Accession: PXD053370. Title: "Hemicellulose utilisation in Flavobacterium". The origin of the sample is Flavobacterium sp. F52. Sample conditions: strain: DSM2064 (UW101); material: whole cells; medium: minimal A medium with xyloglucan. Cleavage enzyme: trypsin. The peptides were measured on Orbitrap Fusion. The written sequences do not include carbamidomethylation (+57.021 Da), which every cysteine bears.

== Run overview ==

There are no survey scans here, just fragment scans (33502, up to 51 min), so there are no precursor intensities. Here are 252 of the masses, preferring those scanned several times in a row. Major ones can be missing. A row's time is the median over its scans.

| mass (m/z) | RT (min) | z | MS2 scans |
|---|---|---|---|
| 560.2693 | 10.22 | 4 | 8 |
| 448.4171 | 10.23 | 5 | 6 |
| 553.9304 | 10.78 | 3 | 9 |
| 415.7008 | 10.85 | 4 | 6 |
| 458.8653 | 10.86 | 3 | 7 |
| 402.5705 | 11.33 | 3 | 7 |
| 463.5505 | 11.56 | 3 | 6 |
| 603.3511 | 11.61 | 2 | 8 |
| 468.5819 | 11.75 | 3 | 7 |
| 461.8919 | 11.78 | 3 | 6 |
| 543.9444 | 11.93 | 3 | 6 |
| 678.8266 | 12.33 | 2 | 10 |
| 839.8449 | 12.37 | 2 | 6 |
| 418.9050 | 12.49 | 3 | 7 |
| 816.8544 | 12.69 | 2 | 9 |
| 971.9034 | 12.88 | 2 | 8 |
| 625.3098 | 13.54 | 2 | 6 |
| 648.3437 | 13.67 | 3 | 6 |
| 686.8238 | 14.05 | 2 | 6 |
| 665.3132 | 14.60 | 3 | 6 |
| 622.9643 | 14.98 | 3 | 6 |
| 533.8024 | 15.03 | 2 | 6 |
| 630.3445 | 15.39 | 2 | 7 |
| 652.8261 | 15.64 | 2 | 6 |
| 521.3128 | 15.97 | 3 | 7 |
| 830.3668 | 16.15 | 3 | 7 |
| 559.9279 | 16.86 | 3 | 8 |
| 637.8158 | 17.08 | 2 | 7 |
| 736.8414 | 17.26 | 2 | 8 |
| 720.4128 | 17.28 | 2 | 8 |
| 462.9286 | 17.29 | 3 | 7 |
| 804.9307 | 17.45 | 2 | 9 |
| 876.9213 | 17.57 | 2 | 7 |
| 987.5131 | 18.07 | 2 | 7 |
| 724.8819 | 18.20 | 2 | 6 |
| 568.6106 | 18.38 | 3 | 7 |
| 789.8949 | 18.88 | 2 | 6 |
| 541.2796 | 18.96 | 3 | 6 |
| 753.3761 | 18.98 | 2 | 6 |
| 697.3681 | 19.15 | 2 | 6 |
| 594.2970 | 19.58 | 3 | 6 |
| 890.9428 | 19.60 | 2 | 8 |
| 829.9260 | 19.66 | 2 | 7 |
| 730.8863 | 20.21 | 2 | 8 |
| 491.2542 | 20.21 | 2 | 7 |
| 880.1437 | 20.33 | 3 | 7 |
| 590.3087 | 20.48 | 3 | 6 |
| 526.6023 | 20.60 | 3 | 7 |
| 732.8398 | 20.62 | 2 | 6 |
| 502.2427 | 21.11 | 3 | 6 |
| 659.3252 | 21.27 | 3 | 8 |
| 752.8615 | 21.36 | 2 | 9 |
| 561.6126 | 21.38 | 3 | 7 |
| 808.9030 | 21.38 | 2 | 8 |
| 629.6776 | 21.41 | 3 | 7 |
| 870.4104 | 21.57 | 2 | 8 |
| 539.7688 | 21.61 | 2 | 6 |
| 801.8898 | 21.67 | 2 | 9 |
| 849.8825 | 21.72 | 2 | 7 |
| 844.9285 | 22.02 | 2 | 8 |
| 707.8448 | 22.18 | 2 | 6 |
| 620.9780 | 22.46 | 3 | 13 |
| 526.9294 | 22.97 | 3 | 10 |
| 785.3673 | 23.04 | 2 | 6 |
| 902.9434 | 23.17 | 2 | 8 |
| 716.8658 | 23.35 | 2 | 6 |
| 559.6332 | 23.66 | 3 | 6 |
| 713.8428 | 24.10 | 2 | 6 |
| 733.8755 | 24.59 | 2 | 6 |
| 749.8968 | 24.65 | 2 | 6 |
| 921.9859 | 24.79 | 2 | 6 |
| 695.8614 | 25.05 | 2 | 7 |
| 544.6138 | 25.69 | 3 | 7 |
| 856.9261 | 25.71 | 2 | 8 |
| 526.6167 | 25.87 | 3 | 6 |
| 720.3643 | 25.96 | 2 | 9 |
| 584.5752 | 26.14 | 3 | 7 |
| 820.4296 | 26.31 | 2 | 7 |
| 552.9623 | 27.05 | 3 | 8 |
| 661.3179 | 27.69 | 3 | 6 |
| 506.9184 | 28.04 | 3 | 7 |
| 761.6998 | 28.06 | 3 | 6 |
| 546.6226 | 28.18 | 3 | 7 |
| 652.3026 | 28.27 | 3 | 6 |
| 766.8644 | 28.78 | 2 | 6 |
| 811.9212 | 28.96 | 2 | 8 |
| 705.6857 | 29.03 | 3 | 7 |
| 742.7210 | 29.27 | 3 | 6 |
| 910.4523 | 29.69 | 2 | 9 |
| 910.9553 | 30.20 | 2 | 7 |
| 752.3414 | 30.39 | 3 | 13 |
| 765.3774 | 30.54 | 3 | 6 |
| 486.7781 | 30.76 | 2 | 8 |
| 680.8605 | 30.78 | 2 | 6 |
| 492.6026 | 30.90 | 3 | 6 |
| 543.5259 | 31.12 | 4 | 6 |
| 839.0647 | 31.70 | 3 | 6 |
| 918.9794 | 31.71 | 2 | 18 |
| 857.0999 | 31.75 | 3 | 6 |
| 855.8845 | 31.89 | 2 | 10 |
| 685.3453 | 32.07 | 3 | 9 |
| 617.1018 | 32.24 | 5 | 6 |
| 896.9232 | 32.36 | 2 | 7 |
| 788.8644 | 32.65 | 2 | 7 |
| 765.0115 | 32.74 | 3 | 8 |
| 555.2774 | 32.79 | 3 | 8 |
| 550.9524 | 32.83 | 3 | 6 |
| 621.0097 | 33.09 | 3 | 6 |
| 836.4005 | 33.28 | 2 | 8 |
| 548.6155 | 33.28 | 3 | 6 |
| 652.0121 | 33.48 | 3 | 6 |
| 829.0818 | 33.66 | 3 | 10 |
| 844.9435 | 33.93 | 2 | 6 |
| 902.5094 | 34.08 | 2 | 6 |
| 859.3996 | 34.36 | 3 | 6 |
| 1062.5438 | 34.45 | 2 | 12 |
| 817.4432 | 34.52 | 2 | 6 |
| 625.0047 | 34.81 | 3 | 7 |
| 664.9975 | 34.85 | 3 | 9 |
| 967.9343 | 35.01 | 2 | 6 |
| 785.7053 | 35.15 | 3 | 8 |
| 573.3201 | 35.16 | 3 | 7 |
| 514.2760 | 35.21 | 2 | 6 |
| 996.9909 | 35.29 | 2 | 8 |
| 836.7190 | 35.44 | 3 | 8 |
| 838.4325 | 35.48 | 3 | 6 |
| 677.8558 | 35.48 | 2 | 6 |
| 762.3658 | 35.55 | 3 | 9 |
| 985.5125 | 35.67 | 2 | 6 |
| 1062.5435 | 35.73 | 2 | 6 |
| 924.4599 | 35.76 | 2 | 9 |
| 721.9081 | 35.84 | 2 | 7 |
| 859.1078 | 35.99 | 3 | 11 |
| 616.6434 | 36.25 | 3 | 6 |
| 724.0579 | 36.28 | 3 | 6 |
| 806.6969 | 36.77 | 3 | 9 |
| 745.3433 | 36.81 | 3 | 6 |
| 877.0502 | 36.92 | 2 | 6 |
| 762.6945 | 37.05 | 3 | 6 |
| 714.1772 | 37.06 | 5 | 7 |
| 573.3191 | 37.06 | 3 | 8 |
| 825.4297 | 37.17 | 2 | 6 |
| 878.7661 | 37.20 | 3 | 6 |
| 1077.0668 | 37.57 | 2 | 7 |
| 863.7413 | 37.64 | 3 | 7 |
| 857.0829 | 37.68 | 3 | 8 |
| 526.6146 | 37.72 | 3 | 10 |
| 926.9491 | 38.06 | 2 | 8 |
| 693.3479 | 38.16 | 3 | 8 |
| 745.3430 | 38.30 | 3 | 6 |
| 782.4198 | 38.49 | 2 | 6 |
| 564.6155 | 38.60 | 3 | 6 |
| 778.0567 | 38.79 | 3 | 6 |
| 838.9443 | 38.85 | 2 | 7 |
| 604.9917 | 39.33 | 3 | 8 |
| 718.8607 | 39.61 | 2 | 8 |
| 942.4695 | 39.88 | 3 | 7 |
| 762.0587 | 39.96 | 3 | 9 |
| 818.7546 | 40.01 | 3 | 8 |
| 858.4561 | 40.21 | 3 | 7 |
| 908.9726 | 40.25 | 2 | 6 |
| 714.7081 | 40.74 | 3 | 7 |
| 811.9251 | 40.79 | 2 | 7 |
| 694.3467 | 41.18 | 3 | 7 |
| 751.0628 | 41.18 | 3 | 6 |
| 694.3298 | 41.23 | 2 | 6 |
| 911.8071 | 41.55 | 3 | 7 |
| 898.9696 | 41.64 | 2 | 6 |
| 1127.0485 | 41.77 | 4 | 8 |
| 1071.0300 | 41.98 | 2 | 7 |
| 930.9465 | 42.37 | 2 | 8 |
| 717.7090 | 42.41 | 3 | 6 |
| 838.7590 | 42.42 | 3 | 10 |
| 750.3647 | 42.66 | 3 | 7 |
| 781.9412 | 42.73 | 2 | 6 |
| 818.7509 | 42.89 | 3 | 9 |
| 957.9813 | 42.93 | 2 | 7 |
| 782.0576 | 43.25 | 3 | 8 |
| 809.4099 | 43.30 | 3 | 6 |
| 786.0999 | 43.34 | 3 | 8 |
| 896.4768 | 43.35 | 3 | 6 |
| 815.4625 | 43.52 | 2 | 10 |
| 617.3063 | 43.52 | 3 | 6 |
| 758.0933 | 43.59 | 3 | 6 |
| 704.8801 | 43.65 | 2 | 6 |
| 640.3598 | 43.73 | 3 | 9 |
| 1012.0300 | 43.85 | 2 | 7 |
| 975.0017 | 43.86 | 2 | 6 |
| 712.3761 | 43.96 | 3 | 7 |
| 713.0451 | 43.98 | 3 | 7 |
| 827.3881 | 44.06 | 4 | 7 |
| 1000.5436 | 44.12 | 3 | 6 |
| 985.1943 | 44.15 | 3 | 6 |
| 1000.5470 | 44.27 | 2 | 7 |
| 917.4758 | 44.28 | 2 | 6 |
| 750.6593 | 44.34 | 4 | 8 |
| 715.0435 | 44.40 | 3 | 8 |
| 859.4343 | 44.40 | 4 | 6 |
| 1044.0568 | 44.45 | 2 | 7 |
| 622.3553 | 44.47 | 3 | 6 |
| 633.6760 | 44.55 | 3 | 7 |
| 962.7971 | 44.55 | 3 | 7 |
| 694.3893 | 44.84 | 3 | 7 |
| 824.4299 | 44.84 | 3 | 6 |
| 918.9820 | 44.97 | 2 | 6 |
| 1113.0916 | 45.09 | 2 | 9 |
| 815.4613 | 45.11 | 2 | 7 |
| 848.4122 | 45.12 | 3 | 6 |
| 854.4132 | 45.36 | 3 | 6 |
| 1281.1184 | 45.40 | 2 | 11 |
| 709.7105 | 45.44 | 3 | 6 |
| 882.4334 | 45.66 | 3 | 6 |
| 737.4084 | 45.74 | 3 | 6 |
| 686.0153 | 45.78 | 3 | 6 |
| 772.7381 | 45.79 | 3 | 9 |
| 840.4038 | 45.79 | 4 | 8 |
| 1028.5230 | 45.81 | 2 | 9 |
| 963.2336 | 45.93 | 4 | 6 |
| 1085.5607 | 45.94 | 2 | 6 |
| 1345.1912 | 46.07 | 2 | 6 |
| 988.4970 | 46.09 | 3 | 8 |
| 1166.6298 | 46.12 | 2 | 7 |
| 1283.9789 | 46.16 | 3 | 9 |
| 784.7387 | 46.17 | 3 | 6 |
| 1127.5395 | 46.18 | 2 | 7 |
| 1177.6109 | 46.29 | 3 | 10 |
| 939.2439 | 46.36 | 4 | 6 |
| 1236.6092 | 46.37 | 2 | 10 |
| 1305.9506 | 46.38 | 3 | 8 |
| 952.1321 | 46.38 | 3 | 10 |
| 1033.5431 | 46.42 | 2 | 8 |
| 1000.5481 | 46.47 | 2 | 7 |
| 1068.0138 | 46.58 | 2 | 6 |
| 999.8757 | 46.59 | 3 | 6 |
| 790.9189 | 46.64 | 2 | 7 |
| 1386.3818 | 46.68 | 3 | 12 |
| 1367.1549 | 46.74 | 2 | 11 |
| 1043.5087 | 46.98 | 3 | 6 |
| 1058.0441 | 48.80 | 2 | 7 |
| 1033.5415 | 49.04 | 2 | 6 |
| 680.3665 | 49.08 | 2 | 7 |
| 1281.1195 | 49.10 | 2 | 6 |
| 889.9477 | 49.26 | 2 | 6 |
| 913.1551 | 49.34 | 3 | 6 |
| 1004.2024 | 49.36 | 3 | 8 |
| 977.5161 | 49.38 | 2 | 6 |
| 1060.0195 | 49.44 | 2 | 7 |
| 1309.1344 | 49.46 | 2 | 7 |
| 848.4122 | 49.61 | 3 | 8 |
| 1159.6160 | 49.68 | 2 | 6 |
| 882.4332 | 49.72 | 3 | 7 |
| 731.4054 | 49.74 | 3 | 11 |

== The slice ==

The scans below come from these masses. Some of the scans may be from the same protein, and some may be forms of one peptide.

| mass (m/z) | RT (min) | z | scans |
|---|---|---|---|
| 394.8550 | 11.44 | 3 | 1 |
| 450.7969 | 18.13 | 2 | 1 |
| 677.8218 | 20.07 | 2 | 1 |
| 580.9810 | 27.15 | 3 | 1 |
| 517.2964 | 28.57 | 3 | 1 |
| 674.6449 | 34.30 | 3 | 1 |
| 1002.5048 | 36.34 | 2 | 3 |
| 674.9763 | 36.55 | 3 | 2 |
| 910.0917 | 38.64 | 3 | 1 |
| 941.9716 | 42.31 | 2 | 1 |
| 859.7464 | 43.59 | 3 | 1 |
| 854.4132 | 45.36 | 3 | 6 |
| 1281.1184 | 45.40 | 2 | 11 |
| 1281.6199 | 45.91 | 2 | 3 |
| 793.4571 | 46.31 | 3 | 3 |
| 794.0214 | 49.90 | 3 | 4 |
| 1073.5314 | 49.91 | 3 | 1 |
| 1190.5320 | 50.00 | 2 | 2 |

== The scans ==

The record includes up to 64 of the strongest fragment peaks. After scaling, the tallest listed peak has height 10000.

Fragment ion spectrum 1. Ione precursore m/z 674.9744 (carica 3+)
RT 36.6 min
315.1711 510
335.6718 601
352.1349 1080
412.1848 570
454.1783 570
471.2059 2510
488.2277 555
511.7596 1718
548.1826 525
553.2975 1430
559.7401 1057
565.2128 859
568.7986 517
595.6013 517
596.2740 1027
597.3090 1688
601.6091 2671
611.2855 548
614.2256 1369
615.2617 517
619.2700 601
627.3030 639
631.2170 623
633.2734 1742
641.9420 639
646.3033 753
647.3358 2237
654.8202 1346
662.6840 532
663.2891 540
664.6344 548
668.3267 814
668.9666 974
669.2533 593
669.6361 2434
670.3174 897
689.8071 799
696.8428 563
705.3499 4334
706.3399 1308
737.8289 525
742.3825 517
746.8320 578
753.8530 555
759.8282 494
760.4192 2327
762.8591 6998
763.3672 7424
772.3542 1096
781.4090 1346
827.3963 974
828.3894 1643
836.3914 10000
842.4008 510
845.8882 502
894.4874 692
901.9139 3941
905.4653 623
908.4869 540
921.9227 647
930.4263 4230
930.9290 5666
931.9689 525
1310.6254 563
Rank 1: YGMFDTN[+0.9840]GNQILDKYDK
Probability correct: 0.99
Labelled peaks: y_14 2+ (836.3914); y_13 2+ 13C (763.3672); y_13 2+ (762.8591); y_16 2+ 13C (930.9290); y_12 2+ (705.3499); y_16 2+ (930.4263); y_15 2+ (901.9139); y_15 3+ (601.6091); y_10 2+ (597.3090); y_4 (553.2975); b_5 (614.2256); y_11 2+ (654.8202); y_6 (781.4090); b_3 (352.1349); precursor-H2O 3+ (668.9666); y_14-H2O 2+ (827.3963); y_5 (668.3267); y_11-NH3 2+ (646.3033); y_7 (894.4874); y_16-NH3 2+ (921.9227); y_12-NH3 2+ (696.8428); y_13-H2O 2+ (753.8530); y_9 2+ (568.7986)

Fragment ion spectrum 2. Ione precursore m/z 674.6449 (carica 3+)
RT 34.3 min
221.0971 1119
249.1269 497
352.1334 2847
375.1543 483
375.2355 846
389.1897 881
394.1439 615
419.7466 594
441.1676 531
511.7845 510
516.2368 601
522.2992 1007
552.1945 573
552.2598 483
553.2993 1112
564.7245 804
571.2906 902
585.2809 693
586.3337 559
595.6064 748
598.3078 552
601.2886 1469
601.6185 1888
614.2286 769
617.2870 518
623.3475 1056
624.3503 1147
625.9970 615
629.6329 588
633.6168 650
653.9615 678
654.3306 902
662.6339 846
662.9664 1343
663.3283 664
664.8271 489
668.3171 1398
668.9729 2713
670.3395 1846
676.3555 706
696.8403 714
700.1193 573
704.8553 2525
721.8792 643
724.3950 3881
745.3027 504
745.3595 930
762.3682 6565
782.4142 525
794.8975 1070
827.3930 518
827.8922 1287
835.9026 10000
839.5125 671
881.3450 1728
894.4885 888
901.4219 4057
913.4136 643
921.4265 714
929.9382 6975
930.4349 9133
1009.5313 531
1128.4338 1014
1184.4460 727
Compared with scan 1, this peptide measures about 0.99 Da lighter. Shared peaks include scan 1's b_3, b_5, y_4, y_5 and y_7. Shifted by that mass, divided by the ion's charge: that scan's y_11 2+ to 654.3306, y_12 2+ to 704.8553, y_13 2+ to 762.3682, y_14 2+ to 835.9026, y_15 2+ to 901.4219.
Rank 1: YGMFDTNGNQILDKYDK
Probability correct: 0.99
Labelled peaks: y_14 2+ (835.9026); y_16 2+ 13C (930.4349); y_16 2+ (929.9382); y_13 2+ (762.3682); y_15 2+ (901.4219); b_3 (352.1334); precursor-NH3 3+ (668.9729); y_12 2+ (704.8553); y_15 3+ 13C (601.6185); y_15 3+ (601.2886); y_5 (668.3171); y_4 (553.2993); b_10 (1128.4338); y_11 2+ (654.3306); y_7 (894.4885); b_5 (614.2286); y_16-NH3 2+ (921.4265); int MFD (394.1439); y_14-NH3 2+ (827.3930); y_8 2+ (511.7845)

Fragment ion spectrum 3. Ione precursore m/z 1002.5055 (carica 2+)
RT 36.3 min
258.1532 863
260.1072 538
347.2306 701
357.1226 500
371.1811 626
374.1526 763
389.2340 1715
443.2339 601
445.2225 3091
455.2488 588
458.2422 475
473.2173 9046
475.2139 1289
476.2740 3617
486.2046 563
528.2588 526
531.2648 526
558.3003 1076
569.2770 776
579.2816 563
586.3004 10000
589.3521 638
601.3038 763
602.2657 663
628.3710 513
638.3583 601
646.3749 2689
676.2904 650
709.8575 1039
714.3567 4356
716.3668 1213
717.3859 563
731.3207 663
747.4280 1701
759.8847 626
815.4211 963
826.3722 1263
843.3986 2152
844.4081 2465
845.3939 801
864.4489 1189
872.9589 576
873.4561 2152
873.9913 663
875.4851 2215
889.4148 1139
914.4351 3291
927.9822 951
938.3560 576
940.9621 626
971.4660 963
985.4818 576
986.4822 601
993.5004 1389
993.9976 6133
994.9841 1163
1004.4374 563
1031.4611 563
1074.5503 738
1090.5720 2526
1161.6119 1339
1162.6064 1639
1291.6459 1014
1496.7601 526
Rank 1: MQNVIQEASQQTGLSLEK
Probability correct: 0.99
Labelled peaks: b_5 (586.3004); b_4 (473.2173); precursor-NH3 2+ (993.9976); b_6 (714.3567); y_4 (476.2740); b_8 (914.4351); a_4 (445.2225); y_6 (646.3749); y_10 (1090.5720); y_8 (875.4851); b_7 (843.3986); y_3 (389.2340); y_7 (747.4280); y_11 13C (1162.6064); precursor-H2O 2+ (993.5004); y_11 (1161.6119); b_7-NH3 (826.3722); y_16-NH3 2+ (864.4489); y_13 2+ (709.8575); y_17-H2O 2+ (927.9822); b_5-NH3 (569.2770); b_3 (374.1526); y_5 (589.3521); y_16 2+ (872.9589); b_2 (260.1072); y_6-H2O (628.3710); b_3-NH3 (357.1226)

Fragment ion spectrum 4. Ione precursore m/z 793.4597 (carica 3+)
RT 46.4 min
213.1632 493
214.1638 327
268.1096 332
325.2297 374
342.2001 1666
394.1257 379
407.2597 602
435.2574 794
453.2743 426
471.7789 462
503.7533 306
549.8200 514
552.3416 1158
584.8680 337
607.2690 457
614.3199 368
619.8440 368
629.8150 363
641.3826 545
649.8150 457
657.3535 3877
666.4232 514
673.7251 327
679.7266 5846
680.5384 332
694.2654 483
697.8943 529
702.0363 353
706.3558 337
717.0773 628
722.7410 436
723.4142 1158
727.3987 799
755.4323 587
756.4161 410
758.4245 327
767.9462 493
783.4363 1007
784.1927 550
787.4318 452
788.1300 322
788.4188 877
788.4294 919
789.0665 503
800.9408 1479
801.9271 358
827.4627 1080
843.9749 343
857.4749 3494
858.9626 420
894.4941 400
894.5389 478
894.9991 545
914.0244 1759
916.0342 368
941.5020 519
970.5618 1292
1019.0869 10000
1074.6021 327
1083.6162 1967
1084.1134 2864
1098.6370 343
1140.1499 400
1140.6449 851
Rank 1: VLEPLIIFIRDEIAVPNIGEK
Probability correct: 0.99
Labelled peaks: y_18 2+ (1019.0869); y_18 3+ (679.7266); y_6 (657.3535); y_15 2+ (857.4749); y_19 2+ 13C (1084.1134); y_19 2+ (1083.6162); y_16 2+ (914.0244); b_3 (342.2001); y_14 2+ (800.9408); y_17 2+ (970.5618); b_5 (552.3416); y_8 (827.4627); y_20 2+ 13C (1140.6449); y_13 2+ (727.3987); b_2 (213.1632); b_13-NH3 2+ (767.9462); y_19 3+ (722.7410); y_7 (756.4161); y_20 2+ (1140.1499); y_19-H2O 2+ (1074.6021)

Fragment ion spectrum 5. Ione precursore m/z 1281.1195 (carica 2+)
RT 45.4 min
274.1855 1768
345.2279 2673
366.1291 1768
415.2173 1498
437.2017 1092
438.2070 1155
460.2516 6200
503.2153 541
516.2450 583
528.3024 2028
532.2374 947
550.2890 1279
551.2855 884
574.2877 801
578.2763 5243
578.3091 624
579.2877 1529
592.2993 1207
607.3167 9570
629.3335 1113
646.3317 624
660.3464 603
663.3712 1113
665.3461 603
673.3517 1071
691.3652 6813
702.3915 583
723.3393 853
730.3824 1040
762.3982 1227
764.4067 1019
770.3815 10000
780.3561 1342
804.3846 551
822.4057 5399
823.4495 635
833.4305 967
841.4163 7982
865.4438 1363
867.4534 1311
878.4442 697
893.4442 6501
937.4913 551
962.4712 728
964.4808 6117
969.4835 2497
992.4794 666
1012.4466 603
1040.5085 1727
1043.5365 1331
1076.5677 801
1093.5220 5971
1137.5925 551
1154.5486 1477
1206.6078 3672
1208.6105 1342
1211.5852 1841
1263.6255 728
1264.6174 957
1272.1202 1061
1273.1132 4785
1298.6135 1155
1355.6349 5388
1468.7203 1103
Rank 1: YSDVLLMAAELGSGNAQAYFDAVR
Probability correct: 0.99
Labelled peaks: y_6 (770.3815); y_5 (607.3167); y_7 (841.4163); b_6 (691.3652); b_8 (893.4442); y_4 (460.2516); b_9 (964.4808); b_10 (1093.5220); b_7 (822.4057); y_13 (1355.6349); b_5 (578.2763); b_11 (1206.6078); y_3 (345.2279); y_8 (969.4835); y_11 (1211.5852); y_2 (274.1855); b_3 (366.1291); y_9 (1040.5085); int SDVL (415.2173); y_10 (1154.5486); a_8 (865.4438); a_5 (550.2890); y_12 (1298.6135); a_6 (663.3712); y_14 (1468.7203); b_6-H2O (673.3517); precursor-H2O 2+ (1272.1202); b_12 (1263.6255); y_19 2+ (992.4794); b_7-H2O (804.3846)

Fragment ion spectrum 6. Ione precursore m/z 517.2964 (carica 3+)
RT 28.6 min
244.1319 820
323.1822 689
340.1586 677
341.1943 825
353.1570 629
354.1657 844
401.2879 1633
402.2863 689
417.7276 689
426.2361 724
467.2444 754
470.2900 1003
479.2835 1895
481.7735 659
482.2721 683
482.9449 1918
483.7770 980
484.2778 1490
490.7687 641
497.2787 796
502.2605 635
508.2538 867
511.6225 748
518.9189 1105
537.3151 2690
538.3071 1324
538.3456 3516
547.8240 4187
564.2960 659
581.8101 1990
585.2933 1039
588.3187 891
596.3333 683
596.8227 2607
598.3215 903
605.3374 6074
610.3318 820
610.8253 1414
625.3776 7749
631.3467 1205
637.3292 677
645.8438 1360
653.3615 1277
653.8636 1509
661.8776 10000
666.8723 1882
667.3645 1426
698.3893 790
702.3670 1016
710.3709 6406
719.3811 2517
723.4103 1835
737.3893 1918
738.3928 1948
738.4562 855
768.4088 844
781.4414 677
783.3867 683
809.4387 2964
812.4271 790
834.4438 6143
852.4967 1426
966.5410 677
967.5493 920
Rank 1: NLIDKNNISHLIR
Probability correct: 0.99
Labelled peaks: y_11 2+ (661.8776); y_5 (625.3776); y_10 2+ (605.3374); y_9 2+ (547.8240); y_4 (538.3456); y_10-NH3 2+ (596.8227); y_12 3+ (479.2835); y_3 (401.2879); y_11-NH3 2+ 13C (653.8636); y_7 (852.4967); y_11-NH3 2+ (653.3615); y_8 2+ (483.7770); y_6 (738.4562); b_6 (698.3893); b_7 (812.4271); precursor-NH3 3+ (511.6225); y_10-H2O 2+ (596.3333); y_8 (966.5410)

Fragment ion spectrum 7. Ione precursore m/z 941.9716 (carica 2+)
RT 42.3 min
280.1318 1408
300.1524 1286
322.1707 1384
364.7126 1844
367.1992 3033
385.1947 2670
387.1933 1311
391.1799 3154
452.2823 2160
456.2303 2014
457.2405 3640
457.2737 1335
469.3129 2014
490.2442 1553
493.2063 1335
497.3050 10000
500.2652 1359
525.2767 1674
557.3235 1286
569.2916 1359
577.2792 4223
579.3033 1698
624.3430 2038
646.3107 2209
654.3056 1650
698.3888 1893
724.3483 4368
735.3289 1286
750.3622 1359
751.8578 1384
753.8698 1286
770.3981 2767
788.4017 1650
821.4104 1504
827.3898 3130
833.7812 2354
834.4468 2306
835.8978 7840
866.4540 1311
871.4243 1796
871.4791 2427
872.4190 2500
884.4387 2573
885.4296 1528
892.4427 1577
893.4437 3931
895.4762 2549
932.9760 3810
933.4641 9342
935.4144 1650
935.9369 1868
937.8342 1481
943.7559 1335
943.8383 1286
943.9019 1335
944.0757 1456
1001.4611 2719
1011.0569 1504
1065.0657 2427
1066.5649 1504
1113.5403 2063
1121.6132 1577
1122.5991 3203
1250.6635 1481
Rank 1: VIGNLGSEIEFFSVDEK
Probability correct: 0.99
Labelled peaks: b_5 (497.3050); precursor-NH3 2+ (933.4641); y_15 2+ (835.8978); y_6 (724.3483); y_5 (577.2792); y_3 (391.1799); y_15-NH3 2+ (827.3898); b_4-NH3 (367.1992); b_8 (770.3981); y_9 (1113.5403); a_5 (469.3129); y_7 (871.4243); y_16 2+ (892.4427); y_4 (490.2442); y_13 2+ (750.3622); b_9-NH3 (866.4540)

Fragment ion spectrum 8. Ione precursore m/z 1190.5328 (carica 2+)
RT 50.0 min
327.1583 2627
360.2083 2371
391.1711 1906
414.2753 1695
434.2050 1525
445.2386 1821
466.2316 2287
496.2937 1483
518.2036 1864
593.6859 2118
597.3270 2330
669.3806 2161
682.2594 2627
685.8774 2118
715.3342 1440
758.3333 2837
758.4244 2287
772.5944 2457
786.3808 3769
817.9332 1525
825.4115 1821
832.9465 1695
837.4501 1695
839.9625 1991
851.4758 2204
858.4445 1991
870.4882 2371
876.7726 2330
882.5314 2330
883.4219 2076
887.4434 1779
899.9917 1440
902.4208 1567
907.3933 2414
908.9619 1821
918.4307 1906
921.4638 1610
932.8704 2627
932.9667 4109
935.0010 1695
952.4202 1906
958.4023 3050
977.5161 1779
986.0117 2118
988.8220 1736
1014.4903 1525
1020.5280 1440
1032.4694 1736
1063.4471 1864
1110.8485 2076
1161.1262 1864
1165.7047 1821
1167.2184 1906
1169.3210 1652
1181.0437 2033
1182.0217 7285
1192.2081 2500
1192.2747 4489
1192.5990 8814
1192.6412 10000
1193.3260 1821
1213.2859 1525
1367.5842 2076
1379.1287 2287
Rank 1: ITTFDHADIYGDYTTEADFGK
Probability correct: 0.60
Labelled peaks: precursor-NH3 2+ (1182.0217); b_7 (786.3808); y_4 (466.2316); b_4-H2O (445.2386); b_9 (1014.4903); b_6 (715.3342)

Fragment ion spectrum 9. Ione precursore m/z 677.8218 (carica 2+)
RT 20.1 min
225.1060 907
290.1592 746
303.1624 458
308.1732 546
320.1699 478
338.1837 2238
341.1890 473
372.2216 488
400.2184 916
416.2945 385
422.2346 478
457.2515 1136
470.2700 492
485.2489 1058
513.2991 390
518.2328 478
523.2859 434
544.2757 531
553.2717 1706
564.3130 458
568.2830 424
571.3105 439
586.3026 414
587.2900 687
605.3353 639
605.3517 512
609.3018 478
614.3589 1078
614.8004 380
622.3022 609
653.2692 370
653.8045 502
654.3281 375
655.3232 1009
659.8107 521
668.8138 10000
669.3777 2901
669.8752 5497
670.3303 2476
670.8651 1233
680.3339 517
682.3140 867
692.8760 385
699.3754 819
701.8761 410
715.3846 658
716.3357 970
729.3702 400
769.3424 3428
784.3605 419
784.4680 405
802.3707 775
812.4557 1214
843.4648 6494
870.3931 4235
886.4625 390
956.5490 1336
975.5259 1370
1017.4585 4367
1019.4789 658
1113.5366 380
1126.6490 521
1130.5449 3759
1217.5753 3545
Rank 1: HSLFTSEYNTR
Probability correct: 0.99
Source protein: Galactokinase (SAMN02927916_0795, A0ABY0LA49, Flavobacterium anhuiense)
Labelled peaks: precursor-H2O 2+ (668.8138); y_8 (1017.4585); y_7 (870.3931); y_9 (1130.5449); y_10 (1217.5753); y_6 (769.3424); b_3 (338.1837); y_4 (553.2717); a_4 (457.2515); b_4 (485.2489); b_6-H2O (655.3232); y_5 (682.3140); b_7 (802.3707); b_3-H2O (320.1699); b_5-H2O (568.2830); b_7-H2O (784.3605); b_5 (586.3026)
Another precursor seems to contribute: KGANVTQLYYAK (2+), giving b_5 (470.2700); y_4 (544.2757); b_7 (699.3754); b_8 (812.4557); y_7 (886.4625); b_9 (975.5259)

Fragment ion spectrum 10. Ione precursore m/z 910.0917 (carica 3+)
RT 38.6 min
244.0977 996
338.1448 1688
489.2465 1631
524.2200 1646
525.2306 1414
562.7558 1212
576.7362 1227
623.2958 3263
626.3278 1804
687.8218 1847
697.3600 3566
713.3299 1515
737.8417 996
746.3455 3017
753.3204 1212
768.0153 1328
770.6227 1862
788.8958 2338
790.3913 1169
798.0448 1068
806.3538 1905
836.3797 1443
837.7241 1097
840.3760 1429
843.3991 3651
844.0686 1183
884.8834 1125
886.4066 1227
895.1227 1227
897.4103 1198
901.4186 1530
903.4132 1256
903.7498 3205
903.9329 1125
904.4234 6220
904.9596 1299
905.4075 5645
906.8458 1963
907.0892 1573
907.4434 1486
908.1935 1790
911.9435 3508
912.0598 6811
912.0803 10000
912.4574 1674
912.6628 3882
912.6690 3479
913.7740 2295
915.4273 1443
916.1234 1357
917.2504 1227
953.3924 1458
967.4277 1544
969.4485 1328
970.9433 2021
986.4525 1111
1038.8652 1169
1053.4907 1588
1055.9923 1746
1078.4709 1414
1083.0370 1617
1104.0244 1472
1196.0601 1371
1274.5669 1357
Rank 1: AEHWVGINCGIMDQFSSVHGIENK
Probability correct: 0.75
Other candidates: AEHWVGINCGIMDQFSSVHGLENK (prob. 0.15)
Source protein: Galactokinase (SAMN02927916_0795, A0ABY0LA49, Flavobacterium anhuiense)
Labelled peaks (best match): precursor-NH3 3+ (904.4234); y_22 3+ (843.3991); y_6 (697.3600); b_5 (623.2958); y_13 2+ (746.3455); b_14 2+ (806.3538); b_3 (338.1448); b_4 (524.2200); y_19 2+ (1053.4907); b_8 (907.4434); b_9-H2O 2+ (525.2306); y_21 2+ (1196.0601); y_23 3+ (886.4066); b_10 2+ (562.7558); y_13-NH3 2+ (737.8417)

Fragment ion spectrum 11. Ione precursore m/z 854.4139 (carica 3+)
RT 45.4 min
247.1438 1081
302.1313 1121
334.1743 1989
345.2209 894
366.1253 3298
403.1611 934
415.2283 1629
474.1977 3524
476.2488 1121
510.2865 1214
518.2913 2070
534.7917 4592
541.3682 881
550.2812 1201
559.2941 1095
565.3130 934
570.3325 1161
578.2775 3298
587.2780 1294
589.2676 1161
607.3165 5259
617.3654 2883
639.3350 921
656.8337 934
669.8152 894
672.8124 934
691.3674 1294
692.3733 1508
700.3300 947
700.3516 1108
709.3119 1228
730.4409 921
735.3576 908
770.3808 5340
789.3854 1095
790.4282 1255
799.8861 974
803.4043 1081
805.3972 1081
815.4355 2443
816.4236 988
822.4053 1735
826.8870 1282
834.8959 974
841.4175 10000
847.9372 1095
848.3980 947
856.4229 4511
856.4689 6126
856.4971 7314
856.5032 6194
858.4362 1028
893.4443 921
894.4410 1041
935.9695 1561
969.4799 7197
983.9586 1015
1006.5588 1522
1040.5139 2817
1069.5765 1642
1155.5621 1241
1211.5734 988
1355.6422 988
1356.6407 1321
The same neutral mass as scan 5, at another charge and at about the same time. Recurring here: that scan's y_3, y_5, y_6, y_7, y_8, y_9, y_11 and y_13.
Rank 1: YSDVLLMAAELGSGNAQAYFDAVR
Probability correct: 0.99
Labelled peaks: y_7 (841.4175); y_8 (969.4799); y_6 (770.3808); y_5 (607.3165); b_3 (366.1253); b_5 (578.2775); y_9 (1040.5139); b_7 (822.4053); y_13 13C (1356.6407); b_6 (691.3674); a_5 (550.2812); int SDV (302.1313); b_8 13C (894.4410); y_19-NH3 2+ (983.9586); y_11 (1211.5734); y_13 (1355.6422); y_16 2+ (834.8959); precursor-H2O 3+ (848.3980); int MAAE (403.1611); b_8 (893.4443); y_3 (345.2209); y_13-NH3 2+ (669.8152)
Another precursor seems to contribute: GYIAIVLDNIVYSAPGVTSGPIAGGR (3+), giving b_3 (334.1743); y_6 (570.3325); b_6 (617.3654); y_9 (815.4355)

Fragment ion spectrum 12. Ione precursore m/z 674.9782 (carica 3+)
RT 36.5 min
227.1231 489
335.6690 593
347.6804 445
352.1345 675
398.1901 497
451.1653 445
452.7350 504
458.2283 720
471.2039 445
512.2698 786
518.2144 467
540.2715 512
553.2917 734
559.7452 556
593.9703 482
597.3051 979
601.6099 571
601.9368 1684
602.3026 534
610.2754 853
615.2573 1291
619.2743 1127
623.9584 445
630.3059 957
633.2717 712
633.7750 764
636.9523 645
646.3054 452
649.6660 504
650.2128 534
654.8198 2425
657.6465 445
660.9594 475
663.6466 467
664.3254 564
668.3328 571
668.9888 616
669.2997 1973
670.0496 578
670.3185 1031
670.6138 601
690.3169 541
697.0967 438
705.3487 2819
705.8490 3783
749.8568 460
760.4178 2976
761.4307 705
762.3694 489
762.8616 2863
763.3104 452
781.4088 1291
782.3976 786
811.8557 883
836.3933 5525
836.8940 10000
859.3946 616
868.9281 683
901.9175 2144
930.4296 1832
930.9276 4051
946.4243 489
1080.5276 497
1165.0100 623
Same precursor as scan 1 and at about the same time. The peaks in common include scan 1's y_10 2+, y_11 2+, y_12 2+, y_13 2+, y_14 2+, y_15 2+, y_15 3+ and y_16 2+.
Rank 1: YGMFDTN[+0.9840]GNQILDKYDK
Probability correct: 0.85
Labelled peaks: y_14 2+ 13C (836.8940); y_14 2+ (836.3933); y_16 2+ 13C (930.9276); y_12 2+ 13C (705.8490); y_13 2+ (762.8616); y_12 2+ (705.3487); y_11 2+ (654.8198); y_15 2+ (901.9175); precursor-NH3 3+ (669.2997); y_16 2+ (930.4296); y_6 (781.4088); y_10 2+ (597.3051); y_4 (553.2917); b_3 (352.1345); y_15 3+ (601.6099); y_5 (668.3328); y_11-NH3 2+ (646.3054); int GMFD (451.1653)

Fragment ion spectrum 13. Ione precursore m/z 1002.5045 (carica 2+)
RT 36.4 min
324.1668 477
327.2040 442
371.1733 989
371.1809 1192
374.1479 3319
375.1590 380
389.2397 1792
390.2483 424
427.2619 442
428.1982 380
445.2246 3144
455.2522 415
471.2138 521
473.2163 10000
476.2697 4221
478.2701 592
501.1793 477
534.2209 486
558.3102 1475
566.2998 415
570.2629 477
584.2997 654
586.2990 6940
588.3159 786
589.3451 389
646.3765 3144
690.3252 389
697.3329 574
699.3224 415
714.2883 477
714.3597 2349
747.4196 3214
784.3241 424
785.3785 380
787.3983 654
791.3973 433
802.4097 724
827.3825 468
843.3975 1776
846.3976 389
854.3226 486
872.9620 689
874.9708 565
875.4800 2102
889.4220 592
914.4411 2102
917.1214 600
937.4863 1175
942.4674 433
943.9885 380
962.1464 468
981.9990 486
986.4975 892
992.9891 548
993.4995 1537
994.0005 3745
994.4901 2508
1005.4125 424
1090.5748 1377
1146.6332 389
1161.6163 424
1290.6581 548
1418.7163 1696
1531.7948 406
Same precursor as scan 3 and at about the same time. Shared peaks include that scan's y_4, y_5, y_6, y_7, y_8, y_10, y_11 and y_16 2+.
Rank 1: MQNVIQEASQQTGLSLEK
Probability correct: 0.99
Labelled peaks: b_4 (473.2163); b_5 (586.2990); y_4 (476.2697); precursor-NH3 2+ (994.0005); b_3 (374.1479); y_7 (747.4196); a_4 (445.2246); y_6 (646.3765); b_6 (714.3597); y_8 (875.4800); b_8 (914.4411); y_3 (389.2397); b_7 (843.3975); y_13 (1418.7163); precursor-H2O 2+ (993.4995); a_5 (558.3102); y_10 (1090.5748); y_9-NH3 (986.4975); y_16 2+ (872.9620); b_6-NH3 (697.3329); y_12 (1290.6581); int NVI (327.2040); y_11 (1161.6163); y_14 (1531.7948); y_5 (589.3451)

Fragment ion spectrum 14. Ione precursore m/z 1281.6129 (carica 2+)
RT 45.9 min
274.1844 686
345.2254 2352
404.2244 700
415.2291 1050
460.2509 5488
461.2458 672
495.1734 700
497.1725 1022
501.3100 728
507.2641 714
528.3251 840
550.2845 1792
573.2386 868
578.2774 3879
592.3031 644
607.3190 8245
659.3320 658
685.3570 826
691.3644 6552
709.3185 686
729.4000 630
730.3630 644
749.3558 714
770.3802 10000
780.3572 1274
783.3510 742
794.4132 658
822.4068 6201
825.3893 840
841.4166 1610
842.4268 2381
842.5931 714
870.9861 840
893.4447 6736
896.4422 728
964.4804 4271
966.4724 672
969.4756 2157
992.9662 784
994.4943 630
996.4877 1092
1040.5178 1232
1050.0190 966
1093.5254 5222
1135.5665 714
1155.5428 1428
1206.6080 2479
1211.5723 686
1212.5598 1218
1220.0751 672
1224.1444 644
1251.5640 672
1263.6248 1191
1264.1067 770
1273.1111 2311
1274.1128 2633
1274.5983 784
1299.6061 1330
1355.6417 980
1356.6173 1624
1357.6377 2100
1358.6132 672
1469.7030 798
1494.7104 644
Against scan 5, this peptide measures about 0.99 Da heavier. Recurring here: scan 5's y_2, y_3, y_4, y_5, y_6, y_7, y_8 and y_9. Moved by the same mass: that scan's y_10 to 1155.5428, y_11 to 1212.5598, y_12 to 1299.6061, y_13 to 1356.6173, y_14 to 1469.7030.
Rank 1: YSDVLLMAAELGSGN[+0.9840]AQAYFDAVR
Probability correct: 0.99
Labelled peaks: y_6 (770.3802); y_5 (607.3190); b_8 (893.4447); b_6 (691.3644); b_7 (822.4068); y_4 (460.2509); b_10 (1093.5254); b_9 (964.4804); b_5 (578.2774); b_11 (1206.6080); y_3 (345.2254); precursor-NH3 2+ (1273.1111); y_8 (969.4756); a_5 (550.2845); y_13 (1356.6173); y_7 (841.4166); y_10 (1155.5428); y_12 (1299.6061); y_9 (1040.5178); y_11 (1212.5598); b_12 (1263.6248); y_14 (1469.7030); y_19 2+ (992.9662); y_2 (274.1844); a_7 (794.4132)

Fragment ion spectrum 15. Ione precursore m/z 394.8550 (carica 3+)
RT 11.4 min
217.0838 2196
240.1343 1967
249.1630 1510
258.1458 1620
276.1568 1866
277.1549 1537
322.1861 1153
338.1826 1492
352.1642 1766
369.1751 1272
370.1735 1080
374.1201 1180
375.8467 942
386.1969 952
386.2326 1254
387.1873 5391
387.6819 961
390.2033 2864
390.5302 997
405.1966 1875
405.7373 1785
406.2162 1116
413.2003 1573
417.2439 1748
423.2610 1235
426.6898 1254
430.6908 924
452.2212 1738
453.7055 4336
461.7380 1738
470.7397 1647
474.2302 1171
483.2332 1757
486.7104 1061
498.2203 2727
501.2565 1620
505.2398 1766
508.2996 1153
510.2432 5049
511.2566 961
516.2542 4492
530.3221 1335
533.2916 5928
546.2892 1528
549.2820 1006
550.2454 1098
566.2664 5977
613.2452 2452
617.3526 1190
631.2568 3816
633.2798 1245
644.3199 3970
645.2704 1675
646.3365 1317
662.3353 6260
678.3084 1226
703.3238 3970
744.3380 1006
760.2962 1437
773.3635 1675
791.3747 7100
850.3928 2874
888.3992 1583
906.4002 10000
Rank 1: YLDEEKEEK
Probability correct: 0.99
Labelled peaks: y_7 (906.4002); y_6 (791.3747); y_5 (662.3353); y_4 (533.2916); y_3-H2O (387.1873); y_8 2+ (510.2432); y_7 2+ (453.7055); y_5-H2O (644.3199); y_3 (405.1966); y_2 (276.1568); y_6-H2O (773.3635); y_2-H2O (258.1458); y_7-H2O (888.3992); b_2 (277.1549); a_2 (249.1630); int DEE (374.1201); y_6-NH3 2+ (387.6819)

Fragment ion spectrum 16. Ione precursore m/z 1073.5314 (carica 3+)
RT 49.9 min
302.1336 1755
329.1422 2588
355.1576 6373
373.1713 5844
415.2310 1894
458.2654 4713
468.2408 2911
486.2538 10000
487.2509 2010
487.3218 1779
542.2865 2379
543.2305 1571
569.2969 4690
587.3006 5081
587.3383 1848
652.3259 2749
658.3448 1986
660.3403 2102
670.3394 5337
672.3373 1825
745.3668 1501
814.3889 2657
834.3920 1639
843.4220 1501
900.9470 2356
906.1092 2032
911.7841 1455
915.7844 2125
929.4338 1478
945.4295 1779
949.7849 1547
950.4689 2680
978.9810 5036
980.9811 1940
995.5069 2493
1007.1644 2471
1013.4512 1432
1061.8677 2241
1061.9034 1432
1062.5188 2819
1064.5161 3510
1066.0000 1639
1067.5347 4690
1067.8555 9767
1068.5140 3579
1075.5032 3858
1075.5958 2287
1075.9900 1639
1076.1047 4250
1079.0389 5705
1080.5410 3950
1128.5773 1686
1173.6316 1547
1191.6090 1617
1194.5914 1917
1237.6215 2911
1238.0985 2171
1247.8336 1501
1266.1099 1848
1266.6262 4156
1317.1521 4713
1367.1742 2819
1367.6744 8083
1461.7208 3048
Rank 1: AETALTTGSMVSLGGFGGYVQFGFDHTIINK
Probability correct: 0.90
Labelled peaks: b_5 (486.2538); precursor-NH3 3+ (1067.8555); y_26 2+ 13C (1367.6744); b_4-H2O (355.1576); b_4 (373.1713); y_20 2+ (1079.0389); b_7-H2O (670.3394); b_6 (587.3006); y_18 2+ (978.9810); b_6-H2O (569.2969); precursor-H2O 3+ (1067.5347); b_5-H2O (468.2408); y_23 2+ (1237.6215); b_11 (1062.5188); y_26 2+ (1367.1742); y_17 2+ (950.4689); b_9-H2O (814.3889); y_11 2+ (660.3403); y_24 2+ (1266.1099); y_4 (487.3218); b_10-H2O (945.4295); b_3 (302.1336); y_21 2+ (1128.5773); y_10 (1191.6090); b_8 (745.3668)

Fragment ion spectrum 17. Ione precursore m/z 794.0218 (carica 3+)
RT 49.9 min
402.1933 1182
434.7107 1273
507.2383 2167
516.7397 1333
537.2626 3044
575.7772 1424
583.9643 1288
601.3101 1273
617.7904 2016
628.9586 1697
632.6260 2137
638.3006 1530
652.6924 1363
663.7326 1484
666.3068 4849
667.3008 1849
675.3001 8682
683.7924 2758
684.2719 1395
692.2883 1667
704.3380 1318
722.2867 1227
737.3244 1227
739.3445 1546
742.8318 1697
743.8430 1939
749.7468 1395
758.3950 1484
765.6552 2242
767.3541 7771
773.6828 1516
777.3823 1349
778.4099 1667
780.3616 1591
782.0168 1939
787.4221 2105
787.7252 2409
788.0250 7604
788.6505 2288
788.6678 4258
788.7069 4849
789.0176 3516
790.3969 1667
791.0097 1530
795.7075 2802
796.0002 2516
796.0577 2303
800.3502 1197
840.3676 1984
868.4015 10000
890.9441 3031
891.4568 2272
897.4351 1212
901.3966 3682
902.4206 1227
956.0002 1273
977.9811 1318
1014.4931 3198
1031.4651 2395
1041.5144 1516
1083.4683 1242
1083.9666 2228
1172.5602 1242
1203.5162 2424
Rank 1: ITTFDHADIYGDYTTEADFGK
Probability correct: 0.99
Labelled peaks: y_8 (868.4015); b_12 2+ (675.3001); y_7 (767.3541); precursor-H2O 3+ (788.0250); y_6 (666.3068); b_8 (901.3966); b_9 (1014.4931); y_5 (537.2626); y_12 2+ (683.7924); y_11 (1203.5162); y_9 (1031.4651); y_19 2+ 13C (1083.9666); y_9-H2O 2+ (507.2383); b_11 2+ (617.7904); y_8 2+ (434.7107); y_19 2+ (1083.4683)

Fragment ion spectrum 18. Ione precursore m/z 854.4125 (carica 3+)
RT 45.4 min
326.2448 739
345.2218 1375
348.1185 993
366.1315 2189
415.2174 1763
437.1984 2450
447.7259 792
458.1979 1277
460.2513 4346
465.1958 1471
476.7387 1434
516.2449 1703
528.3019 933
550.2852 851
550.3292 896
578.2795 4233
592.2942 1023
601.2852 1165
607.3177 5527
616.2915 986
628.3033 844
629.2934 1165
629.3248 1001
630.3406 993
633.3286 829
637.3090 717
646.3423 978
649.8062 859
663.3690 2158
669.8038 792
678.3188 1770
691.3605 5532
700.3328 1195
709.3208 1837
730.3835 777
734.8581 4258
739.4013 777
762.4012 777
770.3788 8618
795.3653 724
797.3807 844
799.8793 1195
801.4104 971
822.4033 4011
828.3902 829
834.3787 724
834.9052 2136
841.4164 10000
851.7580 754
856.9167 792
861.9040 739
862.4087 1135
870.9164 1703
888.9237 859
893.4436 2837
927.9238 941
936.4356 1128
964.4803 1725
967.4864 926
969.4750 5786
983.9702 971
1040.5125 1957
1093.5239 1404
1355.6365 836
Same precursor as scan 11 and at about the same time. Recurring here: scan 11's y_3, y_5, y_6, y_7, y_8, y_9, y_13 and y_16 2+.
Rank 1: YSDVLLMAAELGSGNAQAYFDAVR
Probability correct: 0.99
Labelled peaks: y_7 (841.4164); y_6 (770.3788); y_8 (969.4750); b_6 (691.3605); y_5 (607.3177); y_4 (460.2513); y_14 2+ (734.8581); b_5 (578.2795); b_7 (822.4033); b_8 (893.4436); a_4 (437.1984); b_3 (366.1315); a_6 (663.3690); y_16 2+ (834.9052); y_9 (1040.5125); y_13 2+ (678.3188); int SDVL (415.2174); b_9 (964.4803); b_4 (465.1958); b_10 (1093.5239); y_3 (345.2218); y_17-NH3 2+ 13C (862.4087); b_3-H2O (348.1185); y_19-NH3 2+ (983.9702); y_12 2+ (649.8062); a_5 (550.2852); y_13 (1355.6365); y_13-NH3 2+ (669.8038); int VLL (326.2448); y_17-NH3 2+ (861.9040)

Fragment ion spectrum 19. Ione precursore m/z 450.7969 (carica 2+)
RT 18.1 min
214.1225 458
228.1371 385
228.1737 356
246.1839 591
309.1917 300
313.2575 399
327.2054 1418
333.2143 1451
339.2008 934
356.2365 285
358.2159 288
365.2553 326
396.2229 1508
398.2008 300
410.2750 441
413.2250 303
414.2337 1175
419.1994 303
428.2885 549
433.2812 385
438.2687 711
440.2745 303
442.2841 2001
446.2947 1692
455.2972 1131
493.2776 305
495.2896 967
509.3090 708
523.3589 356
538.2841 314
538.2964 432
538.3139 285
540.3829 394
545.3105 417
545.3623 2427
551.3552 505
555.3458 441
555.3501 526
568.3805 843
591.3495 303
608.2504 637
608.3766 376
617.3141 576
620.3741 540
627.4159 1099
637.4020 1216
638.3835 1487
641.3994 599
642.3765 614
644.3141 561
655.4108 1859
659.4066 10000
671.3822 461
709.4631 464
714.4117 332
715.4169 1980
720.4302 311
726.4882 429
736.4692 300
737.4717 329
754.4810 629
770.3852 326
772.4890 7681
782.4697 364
Rank 1: KINVLSVK
Probability correct: 0.99
Labelled peaks: y_6 (659.4066); y_7 (772.4890); y_5 (545.3623); precursor-NH3 2+ (442.2841); b_6 (655.4108); y_4 (446.2947); b_6-NH3 (638.3835); y_3 (333.2143); b_6-H2O (637.4020); int NVLS (414.2337); b_4 (455.2972); a_6 (627.4159); b_3-NH3 (339.2008); b_5 (568.3805); b_4-NH3 (438.2687); b_7 (754.4810); y_6-NH3 (642.3765); y_6-H2O (641.3994); y_2 (246.1839); y_4-H2O (428.2885); b_5-NH3 (551.3552); a_7 (726.4882); a_5 (540.3829); b_7-H2O (736.4692)

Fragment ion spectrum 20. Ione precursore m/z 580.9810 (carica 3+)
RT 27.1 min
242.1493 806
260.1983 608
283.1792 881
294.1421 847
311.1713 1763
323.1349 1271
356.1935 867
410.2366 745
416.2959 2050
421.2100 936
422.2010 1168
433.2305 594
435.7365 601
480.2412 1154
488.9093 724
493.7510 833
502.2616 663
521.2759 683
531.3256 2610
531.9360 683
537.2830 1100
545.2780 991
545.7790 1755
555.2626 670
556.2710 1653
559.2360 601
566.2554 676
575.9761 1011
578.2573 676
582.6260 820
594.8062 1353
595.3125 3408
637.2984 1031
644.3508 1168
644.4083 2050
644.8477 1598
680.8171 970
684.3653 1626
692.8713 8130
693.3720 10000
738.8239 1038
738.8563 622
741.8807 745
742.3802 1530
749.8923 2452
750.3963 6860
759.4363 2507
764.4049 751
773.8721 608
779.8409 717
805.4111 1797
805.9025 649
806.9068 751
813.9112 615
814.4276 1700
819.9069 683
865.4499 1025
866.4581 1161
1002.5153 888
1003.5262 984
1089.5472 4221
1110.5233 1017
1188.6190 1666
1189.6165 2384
Rank 1: not identified
A peptide near this m/z would explain some peaks: IQNPVVSNEDLDKIR (3+), giving b_2 (242.1493); b_3 (356.1935); y_3 (416.2959); y_4 (531.3256); y_5 (644.4083); y_6 (759.4363); y_8 (1002.5153); y_9 (1089.5472); y_10 (1188.6190)

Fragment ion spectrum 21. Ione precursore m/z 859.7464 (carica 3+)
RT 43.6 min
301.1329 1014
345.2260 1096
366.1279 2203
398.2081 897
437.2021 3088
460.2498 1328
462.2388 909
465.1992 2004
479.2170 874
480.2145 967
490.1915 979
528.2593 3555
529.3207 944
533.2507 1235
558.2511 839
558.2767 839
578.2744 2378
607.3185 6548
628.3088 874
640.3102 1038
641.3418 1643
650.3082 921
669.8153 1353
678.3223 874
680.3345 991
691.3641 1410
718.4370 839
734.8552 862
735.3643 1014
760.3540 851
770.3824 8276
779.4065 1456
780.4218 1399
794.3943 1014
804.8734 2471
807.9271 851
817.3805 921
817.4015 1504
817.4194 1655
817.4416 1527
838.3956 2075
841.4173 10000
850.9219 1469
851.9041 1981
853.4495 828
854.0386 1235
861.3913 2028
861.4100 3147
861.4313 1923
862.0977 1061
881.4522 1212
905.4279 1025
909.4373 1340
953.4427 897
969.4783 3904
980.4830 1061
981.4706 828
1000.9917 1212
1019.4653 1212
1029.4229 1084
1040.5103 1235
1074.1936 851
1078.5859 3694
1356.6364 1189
Against scan 5, this peptide measures about 15.99 Da heavier. Shared peaks include scan 5's b_6, y_3, y_4, y_5, y_6, y_7, y_8 and y_9. Shifted by that mass: scan 5's b_7 to 838.3956, b_8 to 909.4373, b_9 to 980.4830.
Rank 1: YSDVLLM[+15.9949]AAELGSGNAQAYFDAVR
Probability correct: 0.99
Labelled peaks: y_7 (841.4173); y_6 (770.3824); y_5 (607.3185); y_8 (969.4783); y_17-H2O 2+ (861.4100); a_4 (437.2021); b_5 (578.2744); b_3 (366.1279); b_7 (838.3956); b_4 (465.1992); b_6 (691.3641); y_13-NH3 2+ (669.8153); b_8 (909.4373); y_4 (460.2498); y_9 (1040.5103); y_3 (345.2260); b_9 (980.4830); y_13 2+ (678.3223); y_14 2+ (734.8552)

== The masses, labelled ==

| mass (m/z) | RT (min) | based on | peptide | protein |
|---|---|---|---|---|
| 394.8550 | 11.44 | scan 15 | YLDEEKEEK | - |
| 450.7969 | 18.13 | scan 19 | KINVLSVK | - |
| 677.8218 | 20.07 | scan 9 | HSLFTSEYNTR | Galactokinase (A0ABY0LA49) |
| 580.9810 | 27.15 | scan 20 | unknown | - |
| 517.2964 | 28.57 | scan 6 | NLIDKNNISHLIR | - |
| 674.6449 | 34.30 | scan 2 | YGMFDTNGNQILDKYDK | - |
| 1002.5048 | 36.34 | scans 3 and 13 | MQNVIQEASQQTGLSLEK | - |
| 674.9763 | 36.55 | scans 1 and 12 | YGMFDTN[+0.9840]GNQILDKYDK | - |
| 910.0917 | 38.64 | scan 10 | AEHWVGINCGIMDQFSSVHGIENK (I or L uncertain) | Galactokinase (A0ABY0LA49) |
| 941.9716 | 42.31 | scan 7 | VIGNLGSEIEFFSVDEK | - |
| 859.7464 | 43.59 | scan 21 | YSDVLLM[+15.9949]AAELGSGNAQAYFDAVR | - |
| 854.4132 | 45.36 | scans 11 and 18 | YSDVLLMAAELGSGNAQAYFDAVR | - |
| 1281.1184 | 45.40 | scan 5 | YSDVLLMAAELGSGNAQAYFDAVR | - |
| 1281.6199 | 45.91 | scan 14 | YSDVLLMAAELGSGN[+0.9840]AQAYFDAVR | - |
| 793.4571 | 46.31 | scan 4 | VLEPLIIFIRDEIAVPNIGEK | - |
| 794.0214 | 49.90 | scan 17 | ITTFDHADIYGDYTTEADFGK | - |
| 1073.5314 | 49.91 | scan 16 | AETALTTGSMVSLGGFGGYVQFGFDHTIINK | - |
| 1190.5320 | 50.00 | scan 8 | ITTFDHADIYGDYTTEADFGK (uncertain) | - |

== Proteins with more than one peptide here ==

- Scans 9 and 10: 2 peptides of Galactokinase (SAMN02927916_0795, A0ABY0LA49, Flavobacterium anhuiense). These scans cover residues 161-184 and 216-226 of its 386 residues.